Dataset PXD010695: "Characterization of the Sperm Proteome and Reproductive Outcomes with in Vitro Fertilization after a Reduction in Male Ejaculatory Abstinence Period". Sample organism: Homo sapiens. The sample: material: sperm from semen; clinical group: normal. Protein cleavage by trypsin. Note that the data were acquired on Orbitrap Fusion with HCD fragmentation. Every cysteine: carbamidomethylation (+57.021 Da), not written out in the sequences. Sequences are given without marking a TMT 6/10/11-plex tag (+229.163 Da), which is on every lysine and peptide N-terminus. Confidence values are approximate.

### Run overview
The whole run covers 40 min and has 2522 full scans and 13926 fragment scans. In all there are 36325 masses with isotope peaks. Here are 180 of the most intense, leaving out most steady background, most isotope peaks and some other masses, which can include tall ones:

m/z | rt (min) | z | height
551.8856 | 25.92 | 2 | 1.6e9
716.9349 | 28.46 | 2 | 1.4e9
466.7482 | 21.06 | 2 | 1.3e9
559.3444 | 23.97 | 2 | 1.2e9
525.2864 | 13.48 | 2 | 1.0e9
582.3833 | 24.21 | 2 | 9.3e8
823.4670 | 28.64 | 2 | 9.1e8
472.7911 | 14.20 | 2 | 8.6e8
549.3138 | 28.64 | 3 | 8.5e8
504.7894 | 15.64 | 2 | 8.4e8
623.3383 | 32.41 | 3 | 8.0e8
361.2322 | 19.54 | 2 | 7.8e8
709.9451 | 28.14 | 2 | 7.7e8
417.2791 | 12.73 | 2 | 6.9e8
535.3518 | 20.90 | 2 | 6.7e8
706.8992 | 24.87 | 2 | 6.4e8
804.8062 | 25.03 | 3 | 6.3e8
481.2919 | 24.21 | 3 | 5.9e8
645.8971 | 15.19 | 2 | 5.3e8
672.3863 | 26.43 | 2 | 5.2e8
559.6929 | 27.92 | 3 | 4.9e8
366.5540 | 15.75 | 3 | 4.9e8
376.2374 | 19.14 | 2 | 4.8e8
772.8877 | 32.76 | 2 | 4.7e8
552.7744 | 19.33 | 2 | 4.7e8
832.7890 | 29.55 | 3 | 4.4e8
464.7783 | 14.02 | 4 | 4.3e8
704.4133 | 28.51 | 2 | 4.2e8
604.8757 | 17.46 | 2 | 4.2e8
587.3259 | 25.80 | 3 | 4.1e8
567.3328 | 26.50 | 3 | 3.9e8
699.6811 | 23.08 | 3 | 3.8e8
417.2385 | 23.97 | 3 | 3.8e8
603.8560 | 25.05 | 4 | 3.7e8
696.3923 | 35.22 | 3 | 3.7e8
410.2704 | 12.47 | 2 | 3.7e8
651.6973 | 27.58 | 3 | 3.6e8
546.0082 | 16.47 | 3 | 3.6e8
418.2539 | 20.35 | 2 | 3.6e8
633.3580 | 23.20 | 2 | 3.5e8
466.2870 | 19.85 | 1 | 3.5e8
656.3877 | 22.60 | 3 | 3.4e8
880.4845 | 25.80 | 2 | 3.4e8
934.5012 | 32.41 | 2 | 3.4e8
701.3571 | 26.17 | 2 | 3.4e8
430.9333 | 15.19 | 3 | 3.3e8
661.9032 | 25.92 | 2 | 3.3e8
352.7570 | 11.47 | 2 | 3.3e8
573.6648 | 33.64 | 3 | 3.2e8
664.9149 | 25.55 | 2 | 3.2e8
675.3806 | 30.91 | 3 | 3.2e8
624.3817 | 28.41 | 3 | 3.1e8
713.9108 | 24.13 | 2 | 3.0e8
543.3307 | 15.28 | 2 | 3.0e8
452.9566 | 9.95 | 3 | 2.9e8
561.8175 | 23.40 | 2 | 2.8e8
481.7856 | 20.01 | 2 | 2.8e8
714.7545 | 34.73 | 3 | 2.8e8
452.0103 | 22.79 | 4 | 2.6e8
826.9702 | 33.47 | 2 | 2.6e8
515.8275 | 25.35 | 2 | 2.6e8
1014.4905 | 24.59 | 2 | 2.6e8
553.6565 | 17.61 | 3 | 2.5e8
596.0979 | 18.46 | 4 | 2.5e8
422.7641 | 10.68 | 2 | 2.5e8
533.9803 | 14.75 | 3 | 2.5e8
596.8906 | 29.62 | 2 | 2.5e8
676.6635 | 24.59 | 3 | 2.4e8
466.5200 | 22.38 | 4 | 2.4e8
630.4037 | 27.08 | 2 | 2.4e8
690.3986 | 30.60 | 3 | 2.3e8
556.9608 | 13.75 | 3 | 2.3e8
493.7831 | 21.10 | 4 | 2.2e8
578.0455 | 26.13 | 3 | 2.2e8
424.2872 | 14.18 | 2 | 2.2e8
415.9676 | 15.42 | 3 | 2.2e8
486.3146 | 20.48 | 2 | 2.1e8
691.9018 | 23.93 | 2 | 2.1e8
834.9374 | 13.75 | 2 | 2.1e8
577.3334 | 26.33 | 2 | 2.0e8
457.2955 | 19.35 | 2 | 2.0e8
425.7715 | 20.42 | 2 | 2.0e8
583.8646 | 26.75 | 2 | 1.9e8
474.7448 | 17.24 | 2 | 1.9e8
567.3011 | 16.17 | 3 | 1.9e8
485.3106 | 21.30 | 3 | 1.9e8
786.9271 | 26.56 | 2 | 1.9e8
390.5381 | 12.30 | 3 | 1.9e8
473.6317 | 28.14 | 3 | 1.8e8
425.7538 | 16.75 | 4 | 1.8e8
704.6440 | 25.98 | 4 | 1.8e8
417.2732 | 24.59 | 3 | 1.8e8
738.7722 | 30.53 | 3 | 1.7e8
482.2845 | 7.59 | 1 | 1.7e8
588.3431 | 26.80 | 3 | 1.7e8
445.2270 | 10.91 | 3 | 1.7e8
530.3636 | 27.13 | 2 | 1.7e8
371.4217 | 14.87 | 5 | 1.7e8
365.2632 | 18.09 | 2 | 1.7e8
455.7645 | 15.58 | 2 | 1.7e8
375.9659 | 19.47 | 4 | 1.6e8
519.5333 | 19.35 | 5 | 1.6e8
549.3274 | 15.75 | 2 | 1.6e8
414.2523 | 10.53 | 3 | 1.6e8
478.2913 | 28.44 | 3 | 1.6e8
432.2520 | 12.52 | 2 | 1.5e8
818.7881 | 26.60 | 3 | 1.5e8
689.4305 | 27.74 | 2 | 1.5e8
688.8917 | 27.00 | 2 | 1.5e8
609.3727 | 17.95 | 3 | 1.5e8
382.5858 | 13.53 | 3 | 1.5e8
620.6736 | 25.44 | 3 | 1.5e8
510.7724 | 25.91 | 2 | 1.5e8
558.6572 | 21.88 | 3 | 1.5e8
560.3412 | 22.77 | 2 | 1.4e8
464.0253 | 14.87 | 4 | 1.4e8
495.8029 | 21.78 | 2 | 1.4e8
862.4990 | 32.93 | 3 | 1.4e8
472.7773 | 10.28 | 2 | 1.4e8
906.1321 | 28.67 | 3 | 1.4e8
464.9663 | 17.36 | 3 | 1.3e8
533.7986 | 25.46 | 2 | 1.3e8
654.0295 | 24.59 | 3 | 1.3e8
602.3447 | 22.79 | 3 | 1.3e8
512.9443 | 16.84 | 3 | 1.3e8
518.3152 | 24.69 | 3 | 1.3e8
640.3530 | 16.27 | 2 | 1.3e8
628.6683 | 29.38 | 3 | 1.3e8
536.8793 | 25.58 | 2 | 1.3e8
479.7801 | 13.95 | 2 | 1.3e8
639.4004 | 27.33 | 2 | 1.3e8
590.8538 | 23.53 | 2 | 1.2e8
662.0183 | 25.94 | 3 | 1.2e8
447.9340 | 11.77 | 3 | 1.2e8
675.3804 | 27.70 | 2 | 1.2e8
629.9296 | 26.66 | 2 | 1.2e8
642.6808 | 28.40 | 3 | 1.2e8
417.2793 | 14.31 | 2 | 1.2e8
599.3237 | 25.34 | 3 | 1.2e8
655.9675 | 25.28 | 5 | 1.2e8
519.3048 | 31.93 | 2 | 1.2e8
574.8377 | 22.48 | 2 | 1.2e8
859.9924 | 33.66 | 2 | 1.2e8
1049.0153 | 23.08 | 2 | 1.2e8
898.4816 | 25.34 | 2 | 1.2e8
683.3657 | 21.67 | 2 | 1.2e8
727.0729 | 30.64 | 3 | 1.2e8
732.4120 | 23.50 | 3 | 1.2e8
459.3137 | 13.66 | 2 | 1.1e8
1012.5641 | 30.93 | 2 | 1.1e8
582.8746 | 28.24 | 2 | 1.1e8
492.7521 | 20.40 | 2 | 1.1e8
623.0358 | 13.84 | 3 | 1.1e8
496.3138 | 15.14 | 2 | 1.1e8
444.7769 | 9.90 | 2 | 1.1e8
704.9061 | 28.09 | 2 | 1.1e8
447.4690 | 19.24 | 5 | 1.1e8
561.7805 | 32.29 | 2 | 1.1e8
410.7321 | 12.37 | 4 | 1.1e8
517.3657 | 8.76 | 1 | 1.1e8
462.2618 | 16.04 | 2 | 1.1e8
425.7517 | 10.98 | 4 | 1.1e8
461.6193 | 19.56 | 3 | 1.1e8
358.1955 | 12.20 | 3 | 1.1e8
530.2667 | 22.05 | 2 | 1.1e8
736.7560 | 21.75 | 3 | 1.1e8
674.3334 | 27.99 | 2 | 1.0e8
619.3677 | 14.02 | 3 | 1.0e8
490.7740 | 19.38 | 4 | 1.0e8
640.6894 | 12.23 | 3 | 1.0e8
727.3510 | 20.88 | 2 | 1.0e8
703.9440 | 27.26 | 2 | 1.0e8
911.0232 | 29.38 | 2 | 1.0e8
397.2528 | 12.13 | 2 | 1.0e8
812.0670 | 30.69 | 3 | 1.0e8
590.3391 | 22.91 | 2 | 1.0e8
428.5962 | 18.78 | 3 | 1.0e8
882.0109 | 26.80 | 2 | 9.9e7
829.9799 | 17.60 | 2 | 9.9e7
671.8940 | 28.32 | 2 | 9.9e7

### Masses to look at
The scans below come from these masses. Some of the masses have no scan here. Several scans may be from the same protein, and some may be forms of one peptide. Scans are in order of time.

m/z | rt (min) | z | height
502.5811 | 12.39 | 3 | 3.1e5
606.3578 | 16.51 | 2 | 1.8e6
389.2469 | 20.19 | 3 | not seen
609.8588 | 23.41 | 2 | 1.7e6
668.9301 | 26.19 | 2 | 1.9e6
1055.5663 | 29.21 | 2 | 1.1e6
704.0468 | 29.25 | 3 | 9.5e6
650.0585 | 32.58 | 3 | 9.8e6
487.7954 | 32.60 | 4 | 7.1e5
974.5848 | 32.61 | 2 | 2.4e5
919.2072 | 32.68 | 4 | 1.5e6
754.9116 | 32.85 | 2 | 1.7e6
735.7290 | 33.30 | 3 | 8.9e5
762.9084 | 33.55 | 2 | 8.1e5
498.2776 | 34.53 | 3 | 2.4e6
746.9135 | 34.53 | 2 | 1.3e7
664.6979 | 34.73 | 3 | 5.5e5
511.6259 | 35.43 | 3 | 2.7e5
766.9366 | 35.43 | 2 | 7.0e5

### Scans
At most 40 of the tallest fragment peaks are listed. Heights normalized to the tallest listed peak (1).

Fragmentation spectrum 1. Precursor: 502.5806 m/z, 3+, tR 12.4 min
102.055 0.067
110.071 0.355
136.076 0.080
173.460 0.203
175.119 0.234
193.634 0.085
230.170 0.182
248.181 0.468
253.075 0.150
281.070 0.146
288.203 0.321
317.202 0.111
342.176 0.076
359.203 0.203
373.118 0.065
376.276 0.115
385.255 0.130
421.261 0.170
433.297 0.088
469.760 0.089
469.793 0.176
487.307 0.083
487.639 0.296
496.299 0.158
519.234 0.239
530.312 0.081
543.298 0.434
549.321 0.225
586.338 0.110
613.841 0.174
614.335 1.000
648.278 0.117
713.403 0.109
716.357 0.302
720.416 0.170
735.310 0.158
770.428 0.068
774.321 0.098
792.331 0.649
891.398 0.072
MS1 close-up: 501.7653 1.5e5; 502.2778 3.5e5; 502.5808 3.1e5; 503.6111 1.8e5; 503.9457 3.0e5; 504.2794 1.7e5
Best candidate: SPEAVGSECPSR isolated at M+1 (prob. 0.99)
Source protein: Beta/gamma crystallin domain-containing protein 1 (CRYBG1, Q9Y4K1)
Annotation:
102.055 0.067 = imm(E)
110.071 0.355 = n/a
136.076 0.080 = n/a
173.460 0.203 = n/a
175.119 0.234 = y1
193.634 0.085 = n/a
230.170 0.182 = cleaved tag
248.181 0.468 = n/a
253.075 0.150 = n/a
281.070 0.146 = n/a
288.203 0.321 = n/a
317.202 0.111 = b1
342.176 0.076 = y3-NH3
359.203 0.203 = y3
373.118 0.065 = n/a
376.276 0.115 = n/a
385.255 0.130 = n/a
421.261 0.170 = n/a
433.297 0.088 = n/a
469.760 0.089 = n/a
469.793 0.176 = n/a
487.307 0.083 = n/a
487.639 0.296 = n/a
496.299 0.158 = n/a
519.234 0.239 = y4
530.312 0.081 = n/a
543.298 0.434 = b3
549.321 0.225 = n/a
586.338 0.110 = a4
613.841 0.174 = n/a
614.335 1.000 = b4
648.278 0.117 = y5
713.403 0.109 = b5
716.357 0.302 = n/a
720.416 0.170 = n/a
735.310 0.158 = y6
770.428 0.068 = b6
774.321 0.098 = y7-H2O
792.331 0.649 = y7
891.398 0.072 = y8

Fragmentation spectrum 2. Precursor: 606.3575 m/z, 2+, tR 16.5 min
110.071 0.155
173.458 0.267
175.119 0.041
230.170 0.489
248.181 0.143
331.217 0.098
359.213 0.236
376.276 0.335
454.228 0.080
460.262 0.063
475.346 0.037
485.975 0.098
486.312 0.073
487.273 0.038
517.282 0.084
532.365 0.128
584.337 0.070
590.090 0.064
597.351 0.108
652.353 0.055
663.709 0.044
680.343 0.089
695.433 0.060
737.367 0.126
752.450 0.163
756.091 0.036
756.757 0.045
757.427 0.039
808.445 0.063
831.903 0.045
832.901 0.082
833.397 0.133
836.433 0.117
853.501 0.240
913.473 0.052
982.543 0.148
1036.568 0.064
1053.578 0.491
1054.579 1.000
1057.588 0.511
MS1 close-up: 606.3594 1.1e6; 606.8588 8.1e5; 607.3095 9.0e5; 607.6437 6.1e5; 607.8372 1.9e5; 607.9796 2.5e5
Best candidate: ETGYGVK (prob. 0.99)
Source protein: Beta/gamma crystallin domain-containing protein 1 (CRYBG1, Q9Y4K1)
Annotation:
110.071 0.155 = n/a
173.458 0.267 = n/a
175.119 0.041 = n/a
230.170 0.489 = cleaved tag
248.181 0.143 = n/a
331.217 0.098 = a1
359.213 0.236 = b1
376.276 0.335 = y1
454.228 0.080 = n/a
460.262 0.063 = b2
475.346 0.037 = y2
485.975 0.098 = n/a
486.312 0.073 = n/a
487.273 0.038 = n/a
517.282 0.084 = b3
532.365 0.128 = y3
584.337 0.070 = n/a
590.090 0.064 = n/a
597.351 0.108 = prec-H2O^2
652.353 0.055 = a4
663.709 0.044 = n/a
680.343 0.089 = b4
695.433 0.060 = y4
737.367 0.126 = b5
752.450 0.163 = y5
756.091 0.036 = n/a
756.757 0.045 = n/a
757.427 0.039 = n/a
808.445 0.063 = a6
831.903 0.045 = n/a
832.901 0.082 = n/a
833.397 0.133 = n/a
836.433 0.117 = b6
853.501 0.240 = y6
913.473 0.052 = n/a
982.543 0.148 = n/a
1036.568 0.064 = n/a
1053.578 0.491 = n/a
1054.579 1.000 = n/a
1057.588 0.511 = n/a

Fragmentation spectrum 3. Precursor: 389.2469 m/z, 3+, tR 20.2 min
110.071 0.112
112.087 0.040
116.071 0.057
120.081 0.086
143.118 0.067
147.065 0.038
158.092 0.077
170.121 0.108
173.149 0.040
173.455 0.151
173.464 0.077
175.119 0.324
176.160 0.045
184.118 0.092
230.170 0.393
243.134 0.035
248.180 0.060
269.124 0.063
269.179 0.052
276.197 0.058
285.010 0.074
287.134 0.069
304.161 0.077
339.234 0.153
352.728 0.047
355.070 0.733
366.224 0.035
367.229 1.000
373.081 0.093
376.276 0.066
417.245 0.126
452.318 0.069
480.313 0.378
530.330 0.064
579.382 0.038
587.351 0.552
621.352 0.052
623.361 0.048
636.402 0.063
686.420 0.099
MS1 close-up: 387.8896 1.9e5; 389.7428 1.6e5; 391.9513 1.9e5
Best candidate: HLVGLIER (prob. 0.99)
Source protein: Thioredoxin reductase 3 (TXNRD3, Q86VQ6)
Annotation:
110.071 0.112 = imm(H)
112.087 0.040 = imm(R-NH3)
116.071 0.057 = n/a
120.081 0.086 = n/a
143.118 0.067 = n/a
147.065 0.038 = n/a
158.092 0.077 = y1-NH3
170.121 0.108 = n/a
173.149 0.040 = n/a
173.455 0.151 = n/a
173.464 0.077 = n/a
175.119 0.324 = y1
176.160 0.045 = n/a
184.118 0.092 = b1^2
230.170 0.393 = cleaved tag
243.134 0.035 = int IE
248.180 0.060 = n/a
269.124 0.063 = n/a
269.179 0.052 = n/a
276.197 0.058 = n/a
285.010 0.074 = n/a
287.134 0.069 = y2-NH3
304.161 0.077 = y2
339.234 0.153 = a1
352.728 0.047 = n/a
355.070 0.733 = n/a
366.224 0.035 = n/a
367.229 1.000 = b1
373.081 0.093 = n/a
376.276 0.066 = n/a
417.245 0.126 = y3
452.318 0.069 = a2
480.313 0.378 = b2
530.330 0.064 = y4
579.382 0.038 = b3
587.351 0.552 = y5
621.352 0.052 = n/a
623.361 0.048 = n/a
636.402 0.063 = b4
686.420 0.099 = y6

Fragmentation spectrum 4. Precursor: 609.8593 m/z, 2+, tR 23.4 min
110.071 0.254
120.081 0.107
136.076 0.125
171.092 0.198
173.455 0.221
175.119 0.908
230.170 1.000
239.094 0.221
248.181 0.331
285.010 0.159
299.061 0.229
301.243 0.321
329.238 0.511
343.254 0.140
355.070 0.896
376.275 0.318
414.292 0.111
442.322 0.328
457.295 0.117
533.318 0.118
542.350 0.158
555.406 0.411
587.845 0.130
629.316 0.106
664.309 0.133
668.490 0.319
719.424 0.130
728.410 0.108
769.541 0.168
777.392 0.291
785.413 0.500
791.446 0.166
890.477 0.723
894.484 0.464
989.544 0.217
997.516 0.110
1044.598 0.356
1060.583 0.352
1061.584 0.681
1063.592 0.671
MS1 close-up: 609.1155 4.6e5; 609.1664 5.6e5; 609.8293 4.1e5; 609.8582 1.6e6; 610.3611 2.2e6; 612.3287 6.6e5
Best candidate: VIIITCDR (prob. 0.99)
Source protein: Uncharacterized protein CXorf66 (CXorf66, Q5JRM2)
Annotation:
110.071 0.254 = n/a
120.081 0.107 = n/a
136.076 0.125 = n/a
171.092 0.198 = n/a
173.455 0.221 = n/a
175.119 0.908 = y1
230.170 1.000 = cleaved tag
239.094 0.221 = n/a
248.181 0.331 = n/a
285.010 0.159 = n/a
299.061 0.229 = n/a
301.243 0.321 = a1
329.238 0.511 = b1
343.254 0.140 = n/a
355.070 0.896 = n/a
376.275 0.318 = n/a
414.292 0.111 = n/a
442.322 0.328 = b2
457.295 0.117 = n/a
533.318 0.118 = n/a
542.350 0.158 = n/a
555.406 0.411 = b3
587.845 0.130 = n/a
629.316 0.106 = n/a
664.309 0.133 = y5
668.490 0.319 = b4
719.424 0.130 = n/a
728.410 0.108 = n/a
769.541 0.168 = b5
777.392 0.291 = y6
785.413 0.500 = n/a
791.446 0.166 = n/a
890.477 0.723 = y7
894.484 0.464 = n/a
989.544 0.217 = n/a
997.516 0.110 = n/a
1044.598 0.356 = b7
1060.583 0.352 = n/a
1061.584 0.681 = n/a
1063.592 0.671 = n/a

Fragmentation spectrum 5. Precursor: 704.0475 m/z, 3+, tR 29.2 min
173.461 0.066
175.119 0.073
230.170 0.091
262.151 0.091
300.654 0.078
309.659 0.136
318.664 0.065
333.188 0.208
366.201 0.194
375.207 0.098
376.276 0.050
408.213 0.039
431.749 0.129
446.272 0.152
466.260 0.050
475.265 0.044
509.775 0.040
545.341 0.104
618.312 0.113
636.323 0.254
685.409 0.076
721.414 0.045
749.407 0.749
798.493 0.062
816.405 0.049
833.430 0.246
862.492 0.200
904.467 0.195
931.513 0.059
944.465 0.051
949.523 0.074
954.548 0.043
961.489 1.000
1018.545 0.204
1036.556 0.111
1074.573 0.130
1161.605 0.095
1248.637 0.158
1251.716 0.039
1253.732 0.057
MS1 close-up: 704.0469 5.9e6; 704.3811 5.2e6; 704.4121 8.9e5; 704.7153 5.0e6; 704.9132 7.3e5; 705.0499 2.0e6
Best candidate: GM(+15.99)TTLLSSLGAQCVIASR (prob. 0.99)
Source protein: 2,4-dienoyl-CoA reductase [(3E)-enoyl-CoA-producing], mitochondrial (DECR1, Q16698)
Annotation:
173.461 0.066 = n/a
175.119 0.073 = y1
230.170 0.091 = cleaved tag
262.151 0.091 = y2
300.654 0.078 = n/a
309.659 0.136 = n/a
318.664 0.065 = n/a
333.188 0.208 = y3
366.201 0.194 = n/a
375.207 0.098 = n/a
376.276 0.050 = n/a
408.213 0.039 = y7-H2O^2
431.749 0.129 = n/a
446.272 0.152 = y4
466.260 0.050 = n/a
475.265 0.044 = n/a
509.775 0.040 = n/a
545.341 0.104 = y5
618.312 0.113 = b4-H2O
636.323 0.254 = b4
685.409 0.076 = b5-CH4SO
721.414 0.045 = a5
749.407 0.749 = b5
798.493 0.062 = b6-CH4SO
816.405 0.049 = y7-NH3
833.430 0.246 = y7
862.492 0.200 = b6
904.467 0.195 = y8
931.513 0.059 = b7-H2O
944.465 0.051 = y9-NH3
949.523 0.074 = b7
954.548 0.043 = n/a
961.489 1.000 = y9
1018.545 0.204 = b8-H2O
1036.556 0.111 = b8
1074.573 0.130 = y10
1161.605 0.095 = y11
1248.637 0.158 = y12
1251.716 0.039 = n/a
1253.732 0.057 = n/a

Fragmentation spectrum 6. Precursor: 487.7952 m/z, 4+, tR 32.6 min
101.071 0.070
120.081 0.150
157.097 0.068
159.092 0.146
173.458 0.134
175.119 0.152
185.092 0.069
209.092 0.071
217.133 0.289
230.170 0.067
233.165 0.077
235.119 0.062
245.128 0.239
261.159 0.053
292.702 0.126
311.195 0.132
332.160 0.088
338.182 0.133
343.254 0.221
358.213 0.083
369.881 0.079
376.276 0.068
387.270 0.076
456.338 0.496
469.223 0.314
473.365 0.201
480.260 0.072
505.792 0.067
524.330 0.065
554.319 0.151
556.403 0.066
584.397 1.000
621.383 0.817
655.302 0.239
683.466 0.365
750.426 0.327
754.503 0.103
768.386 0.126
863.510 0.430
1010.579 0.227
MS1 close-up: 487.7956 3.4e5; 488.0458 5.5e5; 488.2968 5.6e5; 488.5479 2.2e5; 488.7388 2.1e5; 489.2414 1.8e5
Best candidate: LLQVASPFLEPHLVR (prob. 0.99)
Source protein: Nuclear pore complex protein Nup155 (NUP155, O75694)
Annotation:
101.071 0.070 = imm(Q)
120.081 0.150 = imm(F)
157.097 0.068 = int SP-CO
159.092 0.146 = n/a
173.458 0.134 = n/a
175.119 0.152 = y1
185.092 0.069 = int SP
209.092 0.071 = n/a
217.133 0.289 = int PF-CO
230.170 0.067 = cleaved tag
233.165 0.077 = int FL-CO
235.119 0.062 = int PH
245.128 0.239 = int PF
261.159 0.053 = int FL
292.702 0.126 = n/a
311.195 0.132 = y5^2
332.160 0.088 = int SPF
338.182 0.133 = n/a
343.254 0.221 = b1
358.213 0.083 = int PFL
369.881 0.079 = y9^3
376.276 0.068 = n/a
387.270 0.076 = y3
456.338 0.496 = b2
469.223 0.314 = n/a
473.365 0.201 = n/a
480.260 0.072 = n/a
505.792 0.067 = y8^2
524.330 0.065 = y4
554.319 0.151 = y9^2
556.403 0.066 = a3
584.397 1.000 = b3
621.383 0.817 = y5
655.302 0.239 = n/a
683.466 0.365 = b4
750.426 0.327 = y6
754.503 0.103 = b5
768.386 0.126 = n/a
863.510 0.430 = y7
1010.579 0.227 = y8

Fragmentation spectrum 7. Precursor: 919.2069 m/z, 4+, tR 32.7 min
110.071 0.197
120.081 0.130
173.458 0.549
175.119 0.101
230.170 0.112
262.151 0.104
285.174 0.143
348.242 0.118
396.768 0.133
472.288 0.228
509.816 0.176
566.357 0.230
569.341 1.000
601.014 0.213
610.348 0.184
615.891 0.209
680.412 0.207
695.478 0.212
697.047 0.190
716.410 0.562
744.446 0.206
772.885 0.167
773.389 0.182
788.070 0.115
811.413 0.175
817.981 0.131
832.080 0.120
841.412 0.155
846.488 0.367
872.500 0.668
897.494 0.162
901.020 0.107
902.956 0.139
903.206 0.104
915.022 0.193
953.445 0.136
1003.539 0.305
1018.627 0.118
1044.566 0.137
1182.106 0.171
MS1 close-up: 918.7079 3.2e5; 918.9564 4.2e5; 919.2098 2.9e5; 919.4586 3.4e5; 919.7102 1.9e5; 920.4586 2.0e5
Best candidate: RVPLPPELVEQFGHMQCNCM(+15.99)MGVFPPISR isolated at M+2 (prob. 0.65); alternatively RVPLPPELVEQFGHMQCN(+0.98)CM(+15.99)MGVFPPISR isolated at M+1 (prob. 0.15); alternatively RVPLPPELVEQFGHM(+15.99)QCNCMMGVFPPISR isolated at M+2 (prob. 0.10)
Source protein: Nuclear pore complex protein Nup155 (NUP155, O75694)
Annotation for the first candidate:
110.071 0.197 = imm(H)
120.081 0.130 = imm(F)
173.458 0.549 = n/a
175.119 0.101 = y1
230.170 0.112 = cleaved tag
262.151 0.104 = y2
285.174 0.143 = y5^2
348.242 0.118 = b4^2
396.768 0.133 = b5^2
472.288 0.228 = y4
509.816 0.176 = b7^2
566.357 0.230 = b8^2
569.341 1.000 = y5
601.014 0.213 = n/a
610.348 0.184 = b14^3
615.891 0.209 = b9^2
680.412 0.207 = b10^2
695.478 0.212 = b4
697.047 0.190 = n/a
716.410 0.562 = y6
744.446 0.206 = b11^2
772.885 0.167 = n/a
773.389 0.182 = n/a
788.070 0.115 = b18^3
811.413 0.175 = n/a
817.981 0.131 = b12^2
832.080 0.120 = n/a
841.412 0.155 = b19^3
846.488 0.367 = b13^2
872.500 0.668 = y8
897.494 0.162 = n/a
901.020 0.107 = n/a
902.956 0.139 = n/a
903.206 0.104 = n/a
915.022 0.193 = b14^2
953.445 0.136 = n/a
1003.539 0.305 = y9
1018.627 0.118 = b7
1044.566 0.137 = b16^2
1182.106 0.171 = n/a

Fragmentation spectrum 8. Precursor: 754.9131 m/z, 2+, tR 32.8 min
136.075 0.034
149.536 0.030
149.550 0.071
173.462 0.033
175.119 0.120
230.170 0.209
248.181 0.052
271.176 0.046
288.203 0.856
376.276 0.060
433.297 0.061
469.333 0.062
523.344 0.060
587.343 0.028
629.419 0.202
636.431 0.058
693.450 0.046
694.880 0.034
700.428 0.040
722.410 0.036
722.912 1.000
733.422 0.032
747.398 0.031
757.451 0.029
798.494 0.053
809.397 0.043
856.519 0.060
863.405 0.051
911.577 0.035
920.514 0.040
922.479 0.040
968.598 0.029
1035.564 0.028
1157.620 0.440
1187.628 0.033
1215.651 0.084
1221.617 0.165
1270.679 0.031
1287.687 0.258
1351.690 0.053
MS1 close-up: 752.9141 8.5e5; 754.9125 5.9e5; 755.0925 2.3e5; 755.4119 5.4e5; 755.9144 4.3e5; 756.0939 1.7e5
Best candidate: PM(+15.99)ILGYWDIR (prob. 0.99)
Source protein: Glutathione S-transferase Mu 1 (GSTM1, P09488)
Annotation:
136.075 0.034 = imm(Y)
149.536 0.030 = n/a
149.550 0.071 = n/a
173.462 0.033 = n/a
175.119 0.120 = y1
230.170 0.209 = cleaved tag
248.181 0.052 = n/a
271.176 0.046 = y2-NH3
288.203 0.856 = y2
376.276 0.060 = n/a
433.297 0.061 = n/a
469.333 0.062 = n/a
523.344 0.060 = b3-CH4SO
587.343 0.028 = b3
629.419 0.202 = n/a
636.431 0.058 = b4-CH4SO
693.450 0.046 = b5-CH4SO
694.880 0.034 = n/a
700.428 0.040 = b4
722.410 0.036 = n/a
722.912 1.000 = prec-CH4SO^2
733.422 0.032 = n/a
747.398 0.031 = n/a
757.451 0.029 = b5
798.494 0.053 = n/a
809.397 0.043 = y6
856.519 0.060 = b6-CH4SO
863.405 0.051 = n/a
911.577 0.035 = n/a
920.514 0.040 = b6
922.479 0.040 = y7
968.598 0.029 = n/a
1035.564 0.028 = y8
1157.620 0.440 = b8-CH4SO
1187.628 0.033 = n/a
1215.651 0.084 = n/a
1221.617 0.165 = b8
1270.679 0.031 = n/a
1287.687 0.258 = n/a
1351.690 0.053 = n/a

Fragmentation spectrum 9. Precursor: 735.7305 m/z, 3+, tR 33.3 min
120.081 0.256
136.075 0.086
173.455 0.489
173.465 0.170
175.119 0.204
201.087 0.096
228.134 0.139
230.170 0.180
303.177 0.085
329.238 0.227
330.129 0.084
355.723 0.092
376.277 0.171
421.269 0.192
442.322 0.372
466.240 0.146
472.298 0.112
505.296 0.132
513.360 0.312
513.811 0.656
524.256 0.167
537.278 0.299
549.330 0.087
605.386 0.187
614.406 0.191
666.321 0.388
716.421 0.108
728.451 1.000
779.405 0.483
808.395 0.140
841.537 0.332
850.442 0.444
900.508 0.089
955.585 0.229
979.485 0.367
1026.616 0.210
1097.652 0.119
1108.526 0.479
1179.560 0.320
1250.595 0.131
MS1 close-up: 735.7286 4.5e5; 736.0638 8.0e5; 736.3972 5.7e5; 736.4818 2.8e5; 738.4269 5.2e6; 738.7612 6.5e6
Best candidate: IVATNLNAAEEALEAYQR (prob. 0.98)
Source protein: Cilia- and flagella-associated protein 44 (CFAP44, Q96MT7)
Annotation:
120.081 0.256 = n/a
136.075 0.086 = imm(Y)
173.455 0.489 = n/a
173.465 0.170 = n/a
175.119 0.204 = y1
201.087 0.096 = int AE
228.134 0.139 = int NL
230.170 0.180 = cleaved tag
303.177 0.085 = y2
329.238 0.227 = n/a
330.129 0.084 = int AEE
355.723 0.092 = n/a
376.277 0.171 = n/a
421.269 0.192 = n/a
442.322 0.372 = b2
466.240 0.146 = y3
472.298 0.112 = n/a
505.296 0.132 = n/a
513.360 0.312 = b3
513.811 0.656 = n/a
524.256 0.167 = n/a
537.278 0.299 = y4
549.330 0.087 = n/a
605.386 0.187 = n/a
614.406 0.191 = b4
666.321 0.388 = y5
716.421 0.108 = n/a
728.451 1.000 = b5
779.405 0.483 = y6
808.395 0.140 = n/a
841.537 0.332 = b6
850.442 0.444 = y7
900.508 0.089 = n/a
955.585 0.229 = b7
979.485 0.367 = y8
1026.616 0.210 = b8
1097.652 0.119 = b9
1108.526 0.479 = y9
1179.560 0.320 = y10
1250.595 0.131 = y11

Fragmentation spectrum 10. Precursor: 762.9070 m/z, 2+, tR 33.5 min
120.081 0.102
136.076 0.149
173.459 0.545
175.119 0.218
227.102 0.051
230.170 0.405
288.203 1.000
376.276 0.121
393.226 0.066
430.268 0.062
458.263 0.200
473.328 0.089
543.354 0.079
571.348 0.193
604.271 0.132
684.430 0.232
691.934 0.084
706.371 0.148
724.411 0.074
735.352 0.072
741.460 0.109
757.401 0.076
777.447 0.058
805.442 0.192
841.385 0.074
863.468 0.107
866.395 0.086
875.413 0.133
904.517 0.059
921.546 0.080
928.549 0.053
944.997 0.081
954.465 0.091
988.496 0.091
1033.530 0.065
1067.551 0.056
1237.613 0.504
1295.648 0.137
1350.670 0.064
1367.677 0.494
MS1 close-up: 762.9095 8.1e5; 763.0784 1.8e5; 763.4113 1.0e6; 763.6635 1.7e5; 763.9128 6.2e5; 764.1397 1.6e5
Compared with scan 8, the neutral mass is about 15.99 Da heavier. Recurring here: scan 8's y1 and y2. Moved by the same mass: scan 8's b8 to 1237.61.
Best candidate: PMILGYW(+31.99)DIR (prob. 0.90)
Source protein: Glutathione S-transferase Mu 1 (GSTM1, P09488)
Annotation:
120.081 0.102 = n/a
136.076 0.149 = imm(Y)
173.459 0.545 = n/a
175.119 0.218 = y1
227.102 0.051 = n/a
230.170 0.405 = cleaved tag
288.203 1.000 = y2
376.276 0.121 = n/a
393.226 0.066 = n/a
430.268 0.062 = a2
458.263 0.200 = b2
473.328 0.089 = n/a
543.354 0.079 = a3
571.348 0.193 = b3
604.271 0.132 = y4-NH3
684.430 0.232 = b4
691.934 0.084 = n/a
706.371 0.148 = n/a
724.411 0.074 = n/a
735.352 0.072 = n/a
741.460 0.109 = b5
757.401 0.076 = n/a
777.447 0.058 = n/a
805.442 0.192 = n/a
841.385 0.074 = y6
863.468 0.107 = n/a
866.395 0.086 = n/a
875.413 0.133 = n/a
904.517 0.059 = b6
921.546 0.080 = n/a
928.549 0.053 = n/a
944.997 0.081 = n/a
954.465 0.091 = y7
988.496 0.091 = n/a
1033.530 0.065 = n/a
1067.551 0.056 = y8
1237.613 0.504 = b8
1295.648 0.137 = n/a
1350.670 0.064 = n/a
1367.677 0.494 = n/a

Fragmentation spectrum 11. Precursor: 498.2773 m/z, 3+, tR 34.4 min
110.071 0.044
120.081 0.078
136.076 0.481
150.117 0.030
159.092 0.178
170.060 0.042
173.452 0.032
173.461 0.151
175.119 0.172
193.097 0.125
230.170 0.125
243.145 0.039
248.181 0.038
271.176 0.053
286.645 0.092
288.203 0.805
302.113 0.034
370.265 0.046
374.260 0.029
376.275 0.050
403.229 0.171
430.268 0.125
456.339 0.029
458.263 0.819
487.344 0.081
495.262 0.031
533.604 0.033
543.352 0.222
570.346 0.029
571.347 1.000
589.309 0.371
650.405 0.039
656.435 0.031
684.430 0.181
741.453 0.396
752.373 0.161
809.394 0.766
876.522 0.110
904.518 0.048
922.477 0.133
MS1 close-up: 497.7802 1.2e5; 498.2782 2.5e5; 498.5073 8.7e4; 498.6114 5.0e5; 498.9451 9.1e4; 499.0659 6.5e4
Compared with scan 8, this peptide measures about 16.00 Da lighter. The peaks in common include that scan's y1, y2, y6 and y7. Moved by the same mass: scan 8's b3 to 571.35, b4 to 684.43, b5 to 741.45, b6 to 904.52.
Best candidate: PMILGYWDIR (prob. 0.99)
Source protein: Glutathione S-transferase Mu 1 (GSTM1, P09488)
Annotation:
110.071 0.044 = n/a
120.081 0.078 = n/a
136.076 0.481 = imm(Y)
150.117 0.030 = n/a
159.092 0.178 = imm(W)
170.060 0.042 = n/a
173.452 0.032 = n/a
173.461 0.151 = n/a
175.119 0.172 = y1
193.097 0.125 = n/a
230.170 0.125 = cleaved tag
243.145 0.039 = n/a
248.181 0.038 = n/a
271.176 0.053 = y2-NH3
286.645 0.092 = y4-NH3^2
288.203 0.805 = y2
302.113 0.034 = int WD
370.265 0.046 = n/a
374.260 0.029 = n/a
376.275 0.050 = n/a
403.229 0.171 = y3
430.268 0.125 = a2
456.339 0.029 = n/a
458.263 0.819 = b2
487.344 0.081 = n/a
495.262 0.031 = n/a
533.604 0.033 = n/a
543.352 0.222 = a3
570.346 0.029 = n/a
571.347 1.000 = b3
589.309 0.371 = y4
650.405 0.039 = n/a
656.435 0.031 = a4
684.430 0.181 = b4
741.453 0.396 = b5
752.373 0.161 = y5
809.394 0.766 = y6
876.522 0.110 = a6
904.518 0.048 = b6
922.477 0.133 = y7

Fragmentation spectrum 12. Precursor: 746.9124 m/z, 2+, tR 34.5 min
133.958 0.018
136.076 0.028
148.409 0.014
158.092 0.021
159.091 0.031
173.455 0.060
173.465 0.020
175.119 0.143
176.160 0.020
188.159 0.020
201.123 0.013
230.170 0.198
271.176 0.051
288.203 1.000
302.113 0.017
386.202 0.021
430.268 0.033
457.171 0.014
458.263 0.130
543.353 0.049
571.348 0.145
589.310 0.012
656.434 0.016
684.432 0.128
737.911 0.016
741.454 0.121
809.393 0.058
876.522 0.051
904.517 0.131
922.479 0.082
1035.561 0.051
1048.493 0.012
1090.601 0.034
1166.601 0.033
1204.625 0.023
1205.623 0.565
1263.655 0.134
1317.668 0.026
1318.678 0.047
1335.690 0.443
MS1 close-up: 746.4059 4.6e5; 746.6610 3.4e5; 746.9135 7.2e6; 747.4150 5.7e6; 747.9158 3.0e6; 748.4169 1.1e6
Same neutral mass as scan 11, at another charge and at about the same time. Shared peaks include that scan's b4, b5, b6, y1, y2, y4, y6 and y7.
Best candidate: PMILGYWDIR (prob. 0.99)
Source protein: Glutathione S-transferase Mu 1 (GSTM1, P09488)
Annotation:
133.958 0.018 = n/a
136.076 0.028 = imm(Y)
148.409 0.014 = n/a
158.092 0.021 = y1-NH3
159.091 0.031 = imm(W)
173.455 0.060 = n/a
173.465 0.020 = n/a
175.119 0.143 = y1
176.160 0.020 = n/a
188.159 0.020 = n/a
201.123 0.013 = n/a
230.170 0.198 = cleaved tag
271.176 0.051 = y2-NH3
288.203 1.000 = y2
302.113 0.017 = int WD
386.202 0.021 = y3-NH3
430.268 0.033 = a2
457.171 0.014 = n/a
458.263 0.130 = b2
543.353 0.049 = a3
571.348 0.145 = b3
589.310 0.012 = y4
656.434 0.016 = a4
684.432 0.128 = b4
737.911 0.016 = prec-H2O^2
741.454 0.121 = b5
809.393 0.058 = y6
876.522 0.051 = a6
904.517 0.131 = b6
922.479 0.082 = y7
1035.561 0.051 = y8
1048.493 0.012 = n/a
1090.601 0.034 = b7
1166.601 0.033 = y9
1204.625 0.023 = n/a
1205.623 0.565 = b8
1263.655 0.134 = n/a
1317.668 0.026 = n/a
1318.678 0.047 = n/a
1335.690 0.443 = n/a

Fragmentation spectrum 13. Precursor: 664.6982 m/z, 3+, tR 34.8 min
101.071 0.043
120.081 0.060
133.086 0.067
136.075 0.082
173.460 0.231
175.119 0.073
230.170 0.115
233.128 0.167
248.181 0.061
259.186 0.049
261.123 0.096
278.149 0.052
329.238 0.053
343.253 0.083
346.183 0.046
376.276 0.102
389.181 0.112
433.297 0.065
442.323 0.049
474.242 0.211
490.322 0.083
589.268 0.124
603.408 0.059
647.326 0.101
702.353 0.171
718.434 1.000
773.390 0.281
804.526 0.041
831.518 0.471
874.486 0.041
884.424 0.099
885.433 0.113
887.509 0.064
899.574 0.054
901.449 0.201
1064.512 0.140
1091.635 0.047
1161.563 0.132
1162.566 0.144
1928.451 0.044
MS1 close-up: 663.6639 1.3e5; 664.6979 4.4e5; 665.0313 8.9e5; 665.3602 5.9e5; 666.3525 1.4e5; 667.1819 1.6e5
Best candidate: LFLDIPYQALDQGNR (prob. 0.99)
Source protein: Ornithine decarboxylase antizyme 3 (OAZ3, Q9UMX2)
Annotation:
101.071 0.043 = imm(Q)
120.081 0.060 = imm(F)
133.086 0.067 = n/a
136.075 0.082 = imm(Y)
173.460 0.231 = n/a
175.119 0.073 = y1
230.170 0.115 = cleaved tag
233.128 0.167 = int PY-CO
248.181 0.061 = n/a
259.186 0.049 = n/a
261.123 0.096 = int PY
278.149 0.052 = n/a
329.238 0.053 = n/a
343.253 0.083 = b1
346.183 0.046 = y3
376.276 0.102 = n/a
389.181 0.112 = int PYQ
433.297 0.065 = n/a
442.323 0.049 = n/a
474.242 0.211 = y4
490.322 0.083 = b2
589.268 0.124 = y5
603.408 0.059 = b3
647.326 0.101 = n/a
702.353 0.171 = y6
718.434 1.000 = b4
773.390 0.281 = y7
804.526 0.041 = n/a
831.518 0.471 = b5
874.486 0.041 = n/a
884.424 0.099 = y8-NH3
885.433 0.113 = y8-NH3+i
887.509 0.064 = n/a
899.574 0.054 = n/a
901.449 0.201 = y8
1064.512 0.140 = y9
1091.635 0.047 = b7
1161.563 0.132 = y10
1162.566 0.144 = y10+i
1928.451 0.044 = n/a

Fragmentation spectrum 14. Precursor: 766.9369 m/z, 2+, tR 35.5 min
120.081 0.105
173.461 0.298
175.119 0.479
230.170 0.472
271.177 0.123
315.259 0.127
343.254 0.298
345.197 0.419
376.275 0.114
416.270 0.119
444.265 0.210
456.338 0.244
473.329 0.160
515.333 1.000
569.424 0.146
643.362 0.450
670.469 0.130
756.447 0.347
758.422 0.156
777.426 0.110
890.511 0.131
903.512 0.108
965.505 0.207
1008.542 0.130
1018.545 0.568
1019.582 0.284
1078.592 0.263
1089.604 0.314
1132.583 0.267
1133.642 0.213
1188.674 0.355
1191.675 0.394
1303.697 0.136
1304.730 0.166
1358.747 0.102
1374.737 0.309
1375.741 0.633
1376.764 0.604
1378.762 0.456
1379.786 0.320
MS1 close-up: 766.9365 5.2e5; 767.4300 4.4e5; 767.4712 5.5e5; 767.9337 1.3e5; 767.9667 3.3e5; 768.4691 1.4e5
Best candidate: DVAQIFN(+0.98)NILR (prob. 0.99)
Source protein: Calcium-binding protein 39 (CAB39, Q9Y376)
Annotation:
120.081 0.105 = imm(F)
173.461 0.298 = n/a
175.119 0.479 = y1
230.170 0.472 = cleaved tag
271.177 0.123 = y2-NH3
315.259 0.127 = n/a
343.254 0.298 = n/a
345.197 0.419 = b1
376.275 0.114 = n/a
416.270 0.119 = a2
444.265 0.210 = b2
456.338 0.244 = n/a
473.329 0.160 = n/a
515.333 1.000 = y4
569.424 0.146 = n/a
643.362 0.450 = b4
670.469 0.130 = n/a
756.447 0.347 = b5
758.422 0.156 = prec-NH3^2
777.426 0.110 = y6
890.511 0.131 = y7
903.512 0.108 = b6
965.505 0.207 = n/a
1008.542 0.130 = n/a
1018.545 0.568 = b7
1019.582 0.284 = n/a
1078.592 0.263 = n/a
1089.604 0.314 = y9
1132.583 0.267 = b8
1133.642 0.213 = n/a
1188.674 0.355 = y10
1191.675 0.394 = n/a
1303.697 0.136 = n/a
1304.730 0.166 = n/a
1358.747 0.102 = b10
1374.737 0.309 = n/a
1375.741 0.633 = n/a
1376.764 0.604 = n/a
1378.762 0.456 = n/a
1379.786 0.320 = n/a

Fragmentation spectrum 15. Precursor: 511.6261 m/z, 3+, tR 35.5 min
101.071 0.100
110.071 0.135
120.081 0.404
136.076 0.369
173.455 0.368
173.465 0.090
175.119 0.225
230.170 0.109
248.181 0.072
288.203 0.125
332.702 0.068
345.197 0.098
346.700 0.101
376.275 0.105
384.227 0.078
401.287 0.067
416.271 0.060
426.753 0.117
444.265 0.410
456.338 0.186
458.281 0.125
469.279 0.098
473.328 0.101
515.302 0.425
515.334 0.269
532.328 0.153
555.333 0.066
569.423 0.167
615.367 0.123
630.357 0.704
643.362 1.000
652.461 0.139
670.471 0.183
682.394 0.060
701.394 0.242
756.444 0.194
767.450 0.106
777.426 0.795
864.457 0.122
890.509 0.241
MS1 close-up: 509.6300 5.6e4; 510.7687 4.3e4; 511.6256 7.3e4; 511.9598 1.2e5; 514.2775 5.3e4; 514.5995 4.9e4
The same neutral mass as scan 14, at another charge and at about the same time. Shared peaks include that scan's b1, b2, b4, b5, y1, y4, y6 and y7.
Best candidate: DVAQIFN(+0.98)NILR (prob. 0.95)
Source protein: Calcium-binding protein 39 (CAB39, Q9Y376)
Annotation:
101.071 0.100 = imm(Q)
110.071 0.135 = n/a
120.081 0.404 = imm(F)
136.076 0.369 = n/a
173.455 0.368 = n/a
173.465 0.090 = n/a
175.119 0.225 = y1
230.170 0.109 = cleaved tag
248.181 0.072 = n/a
288.203 0.125 = y2
332.702 0.068 = n/a
345.197 0.098 = b1
346.700 0.101 = n/a
376.275 0.105 = n/a
384.227 0.078 = n/a
401.287 0.067 = y3
416.271 0.060 = a2
426.753 0.117 = n/a
444.265 0.410 = b2
456.338 0.186 = n/a
458.281 0.125 = n/a
469.279 0.098 = n/a
473.328 0.101 = n/a
515.302 0.425 = b3
515.334 0.269 = y4
532.328 0.153 = n/a
555.333 0.066 = n/a
569.423 0.167 = n/a
615.367 0.123 = a4
630.357 0.704 = y5
643.362 1.000 = b4
652.461 0.139 = n/a
670.471 0.183 = n/a
682.394 0.060 = n/a
701.394 0.242 = n/a
756.444 0.194 = b5
767.450 0.106 = n/a
777.426 0.795 = y6
864.457 0.122 = n/a
890.509 0.241 = y7

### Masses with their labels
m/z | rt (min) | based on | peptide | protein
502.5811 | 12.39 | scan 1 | SPEAVGSECPSR isolated at M+1 | CRYBG1
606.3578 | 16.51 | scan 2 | ETGYGVK | CRYBG1
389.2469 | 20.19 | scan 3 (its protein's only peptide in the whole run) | HLVGLIER | TXNRD3 (rests on one peptide)
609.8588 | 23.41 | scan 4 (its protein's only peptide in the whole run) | VIIITCDR | CXorf66 (rests on one peptide)
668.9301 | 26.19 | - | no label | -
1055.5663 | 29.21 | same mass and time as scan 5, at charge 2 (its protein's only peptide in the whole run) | GM(+15.99)TTLLSSLGAQCVIASR | DECR1 (rests on one peptide)
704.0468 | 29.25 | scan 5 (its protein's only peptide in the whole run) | GM(+15.99)TTLLSSLGAQCVIASR | DECR1 (rests on one peptide)
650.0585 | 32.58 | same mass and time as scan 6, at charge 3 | LLQVASPFLEPHLVR | NUP155
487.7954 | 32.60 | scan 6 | LLQVASPFLEPHLVR | NUP155
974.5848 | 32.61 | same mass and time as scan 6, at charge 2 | LLQVASPFLEPHLVR | NUP155
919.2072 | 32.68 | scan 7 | RVPLPPELVEQFGHMQCNCM(+15.99)MGVFPPISR isolated at M+2 (modification uncertain) | NUP155
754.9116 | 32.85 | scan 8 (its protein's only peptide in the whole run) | PM(+15.99)ILGYWDIR | GSTM1 (rests on one peptide)
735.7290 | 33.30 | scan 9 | IVATNLNAAEEALEAYQR | CFAP44
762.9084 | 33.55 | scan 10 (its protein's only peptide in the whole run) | PMILGYW(+31.99)DIR | GSTM1 (rests on one peptide)
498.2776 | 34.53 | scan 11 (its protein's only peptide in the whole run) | PMILGYWDIR | GSTM1 (rests on one peptide)
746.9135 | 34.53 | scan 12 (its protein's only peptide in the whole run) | PMILGYWDIR | GSTM1 (rests on one peptide)
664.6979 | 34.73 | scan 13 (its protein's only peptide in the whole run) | LFLDIPYQALDQGNR | OAZ3 (rests on one peptide)
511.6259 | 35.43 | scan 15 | DVAQIFN(+0.98)NILR | CAB39
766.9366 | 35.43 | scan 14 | DVAQIFN(+0.98)NILR | CAB39

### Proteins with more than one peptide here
- Scans 1 and 2: 2 peptides of Beta/gamma crystallin domain-containing protein 1 (CRYBG1, Q9Y4K1). These scans cover residues 941-952 and 1755-1761 of its 2131 residues.
- Scans 6 and 7: 2 peptides of Nuclear pore complex protein Nup155 (NUP155, O75694). These scans cover residues 86-114 and 1052-1066 of its 1391 residues.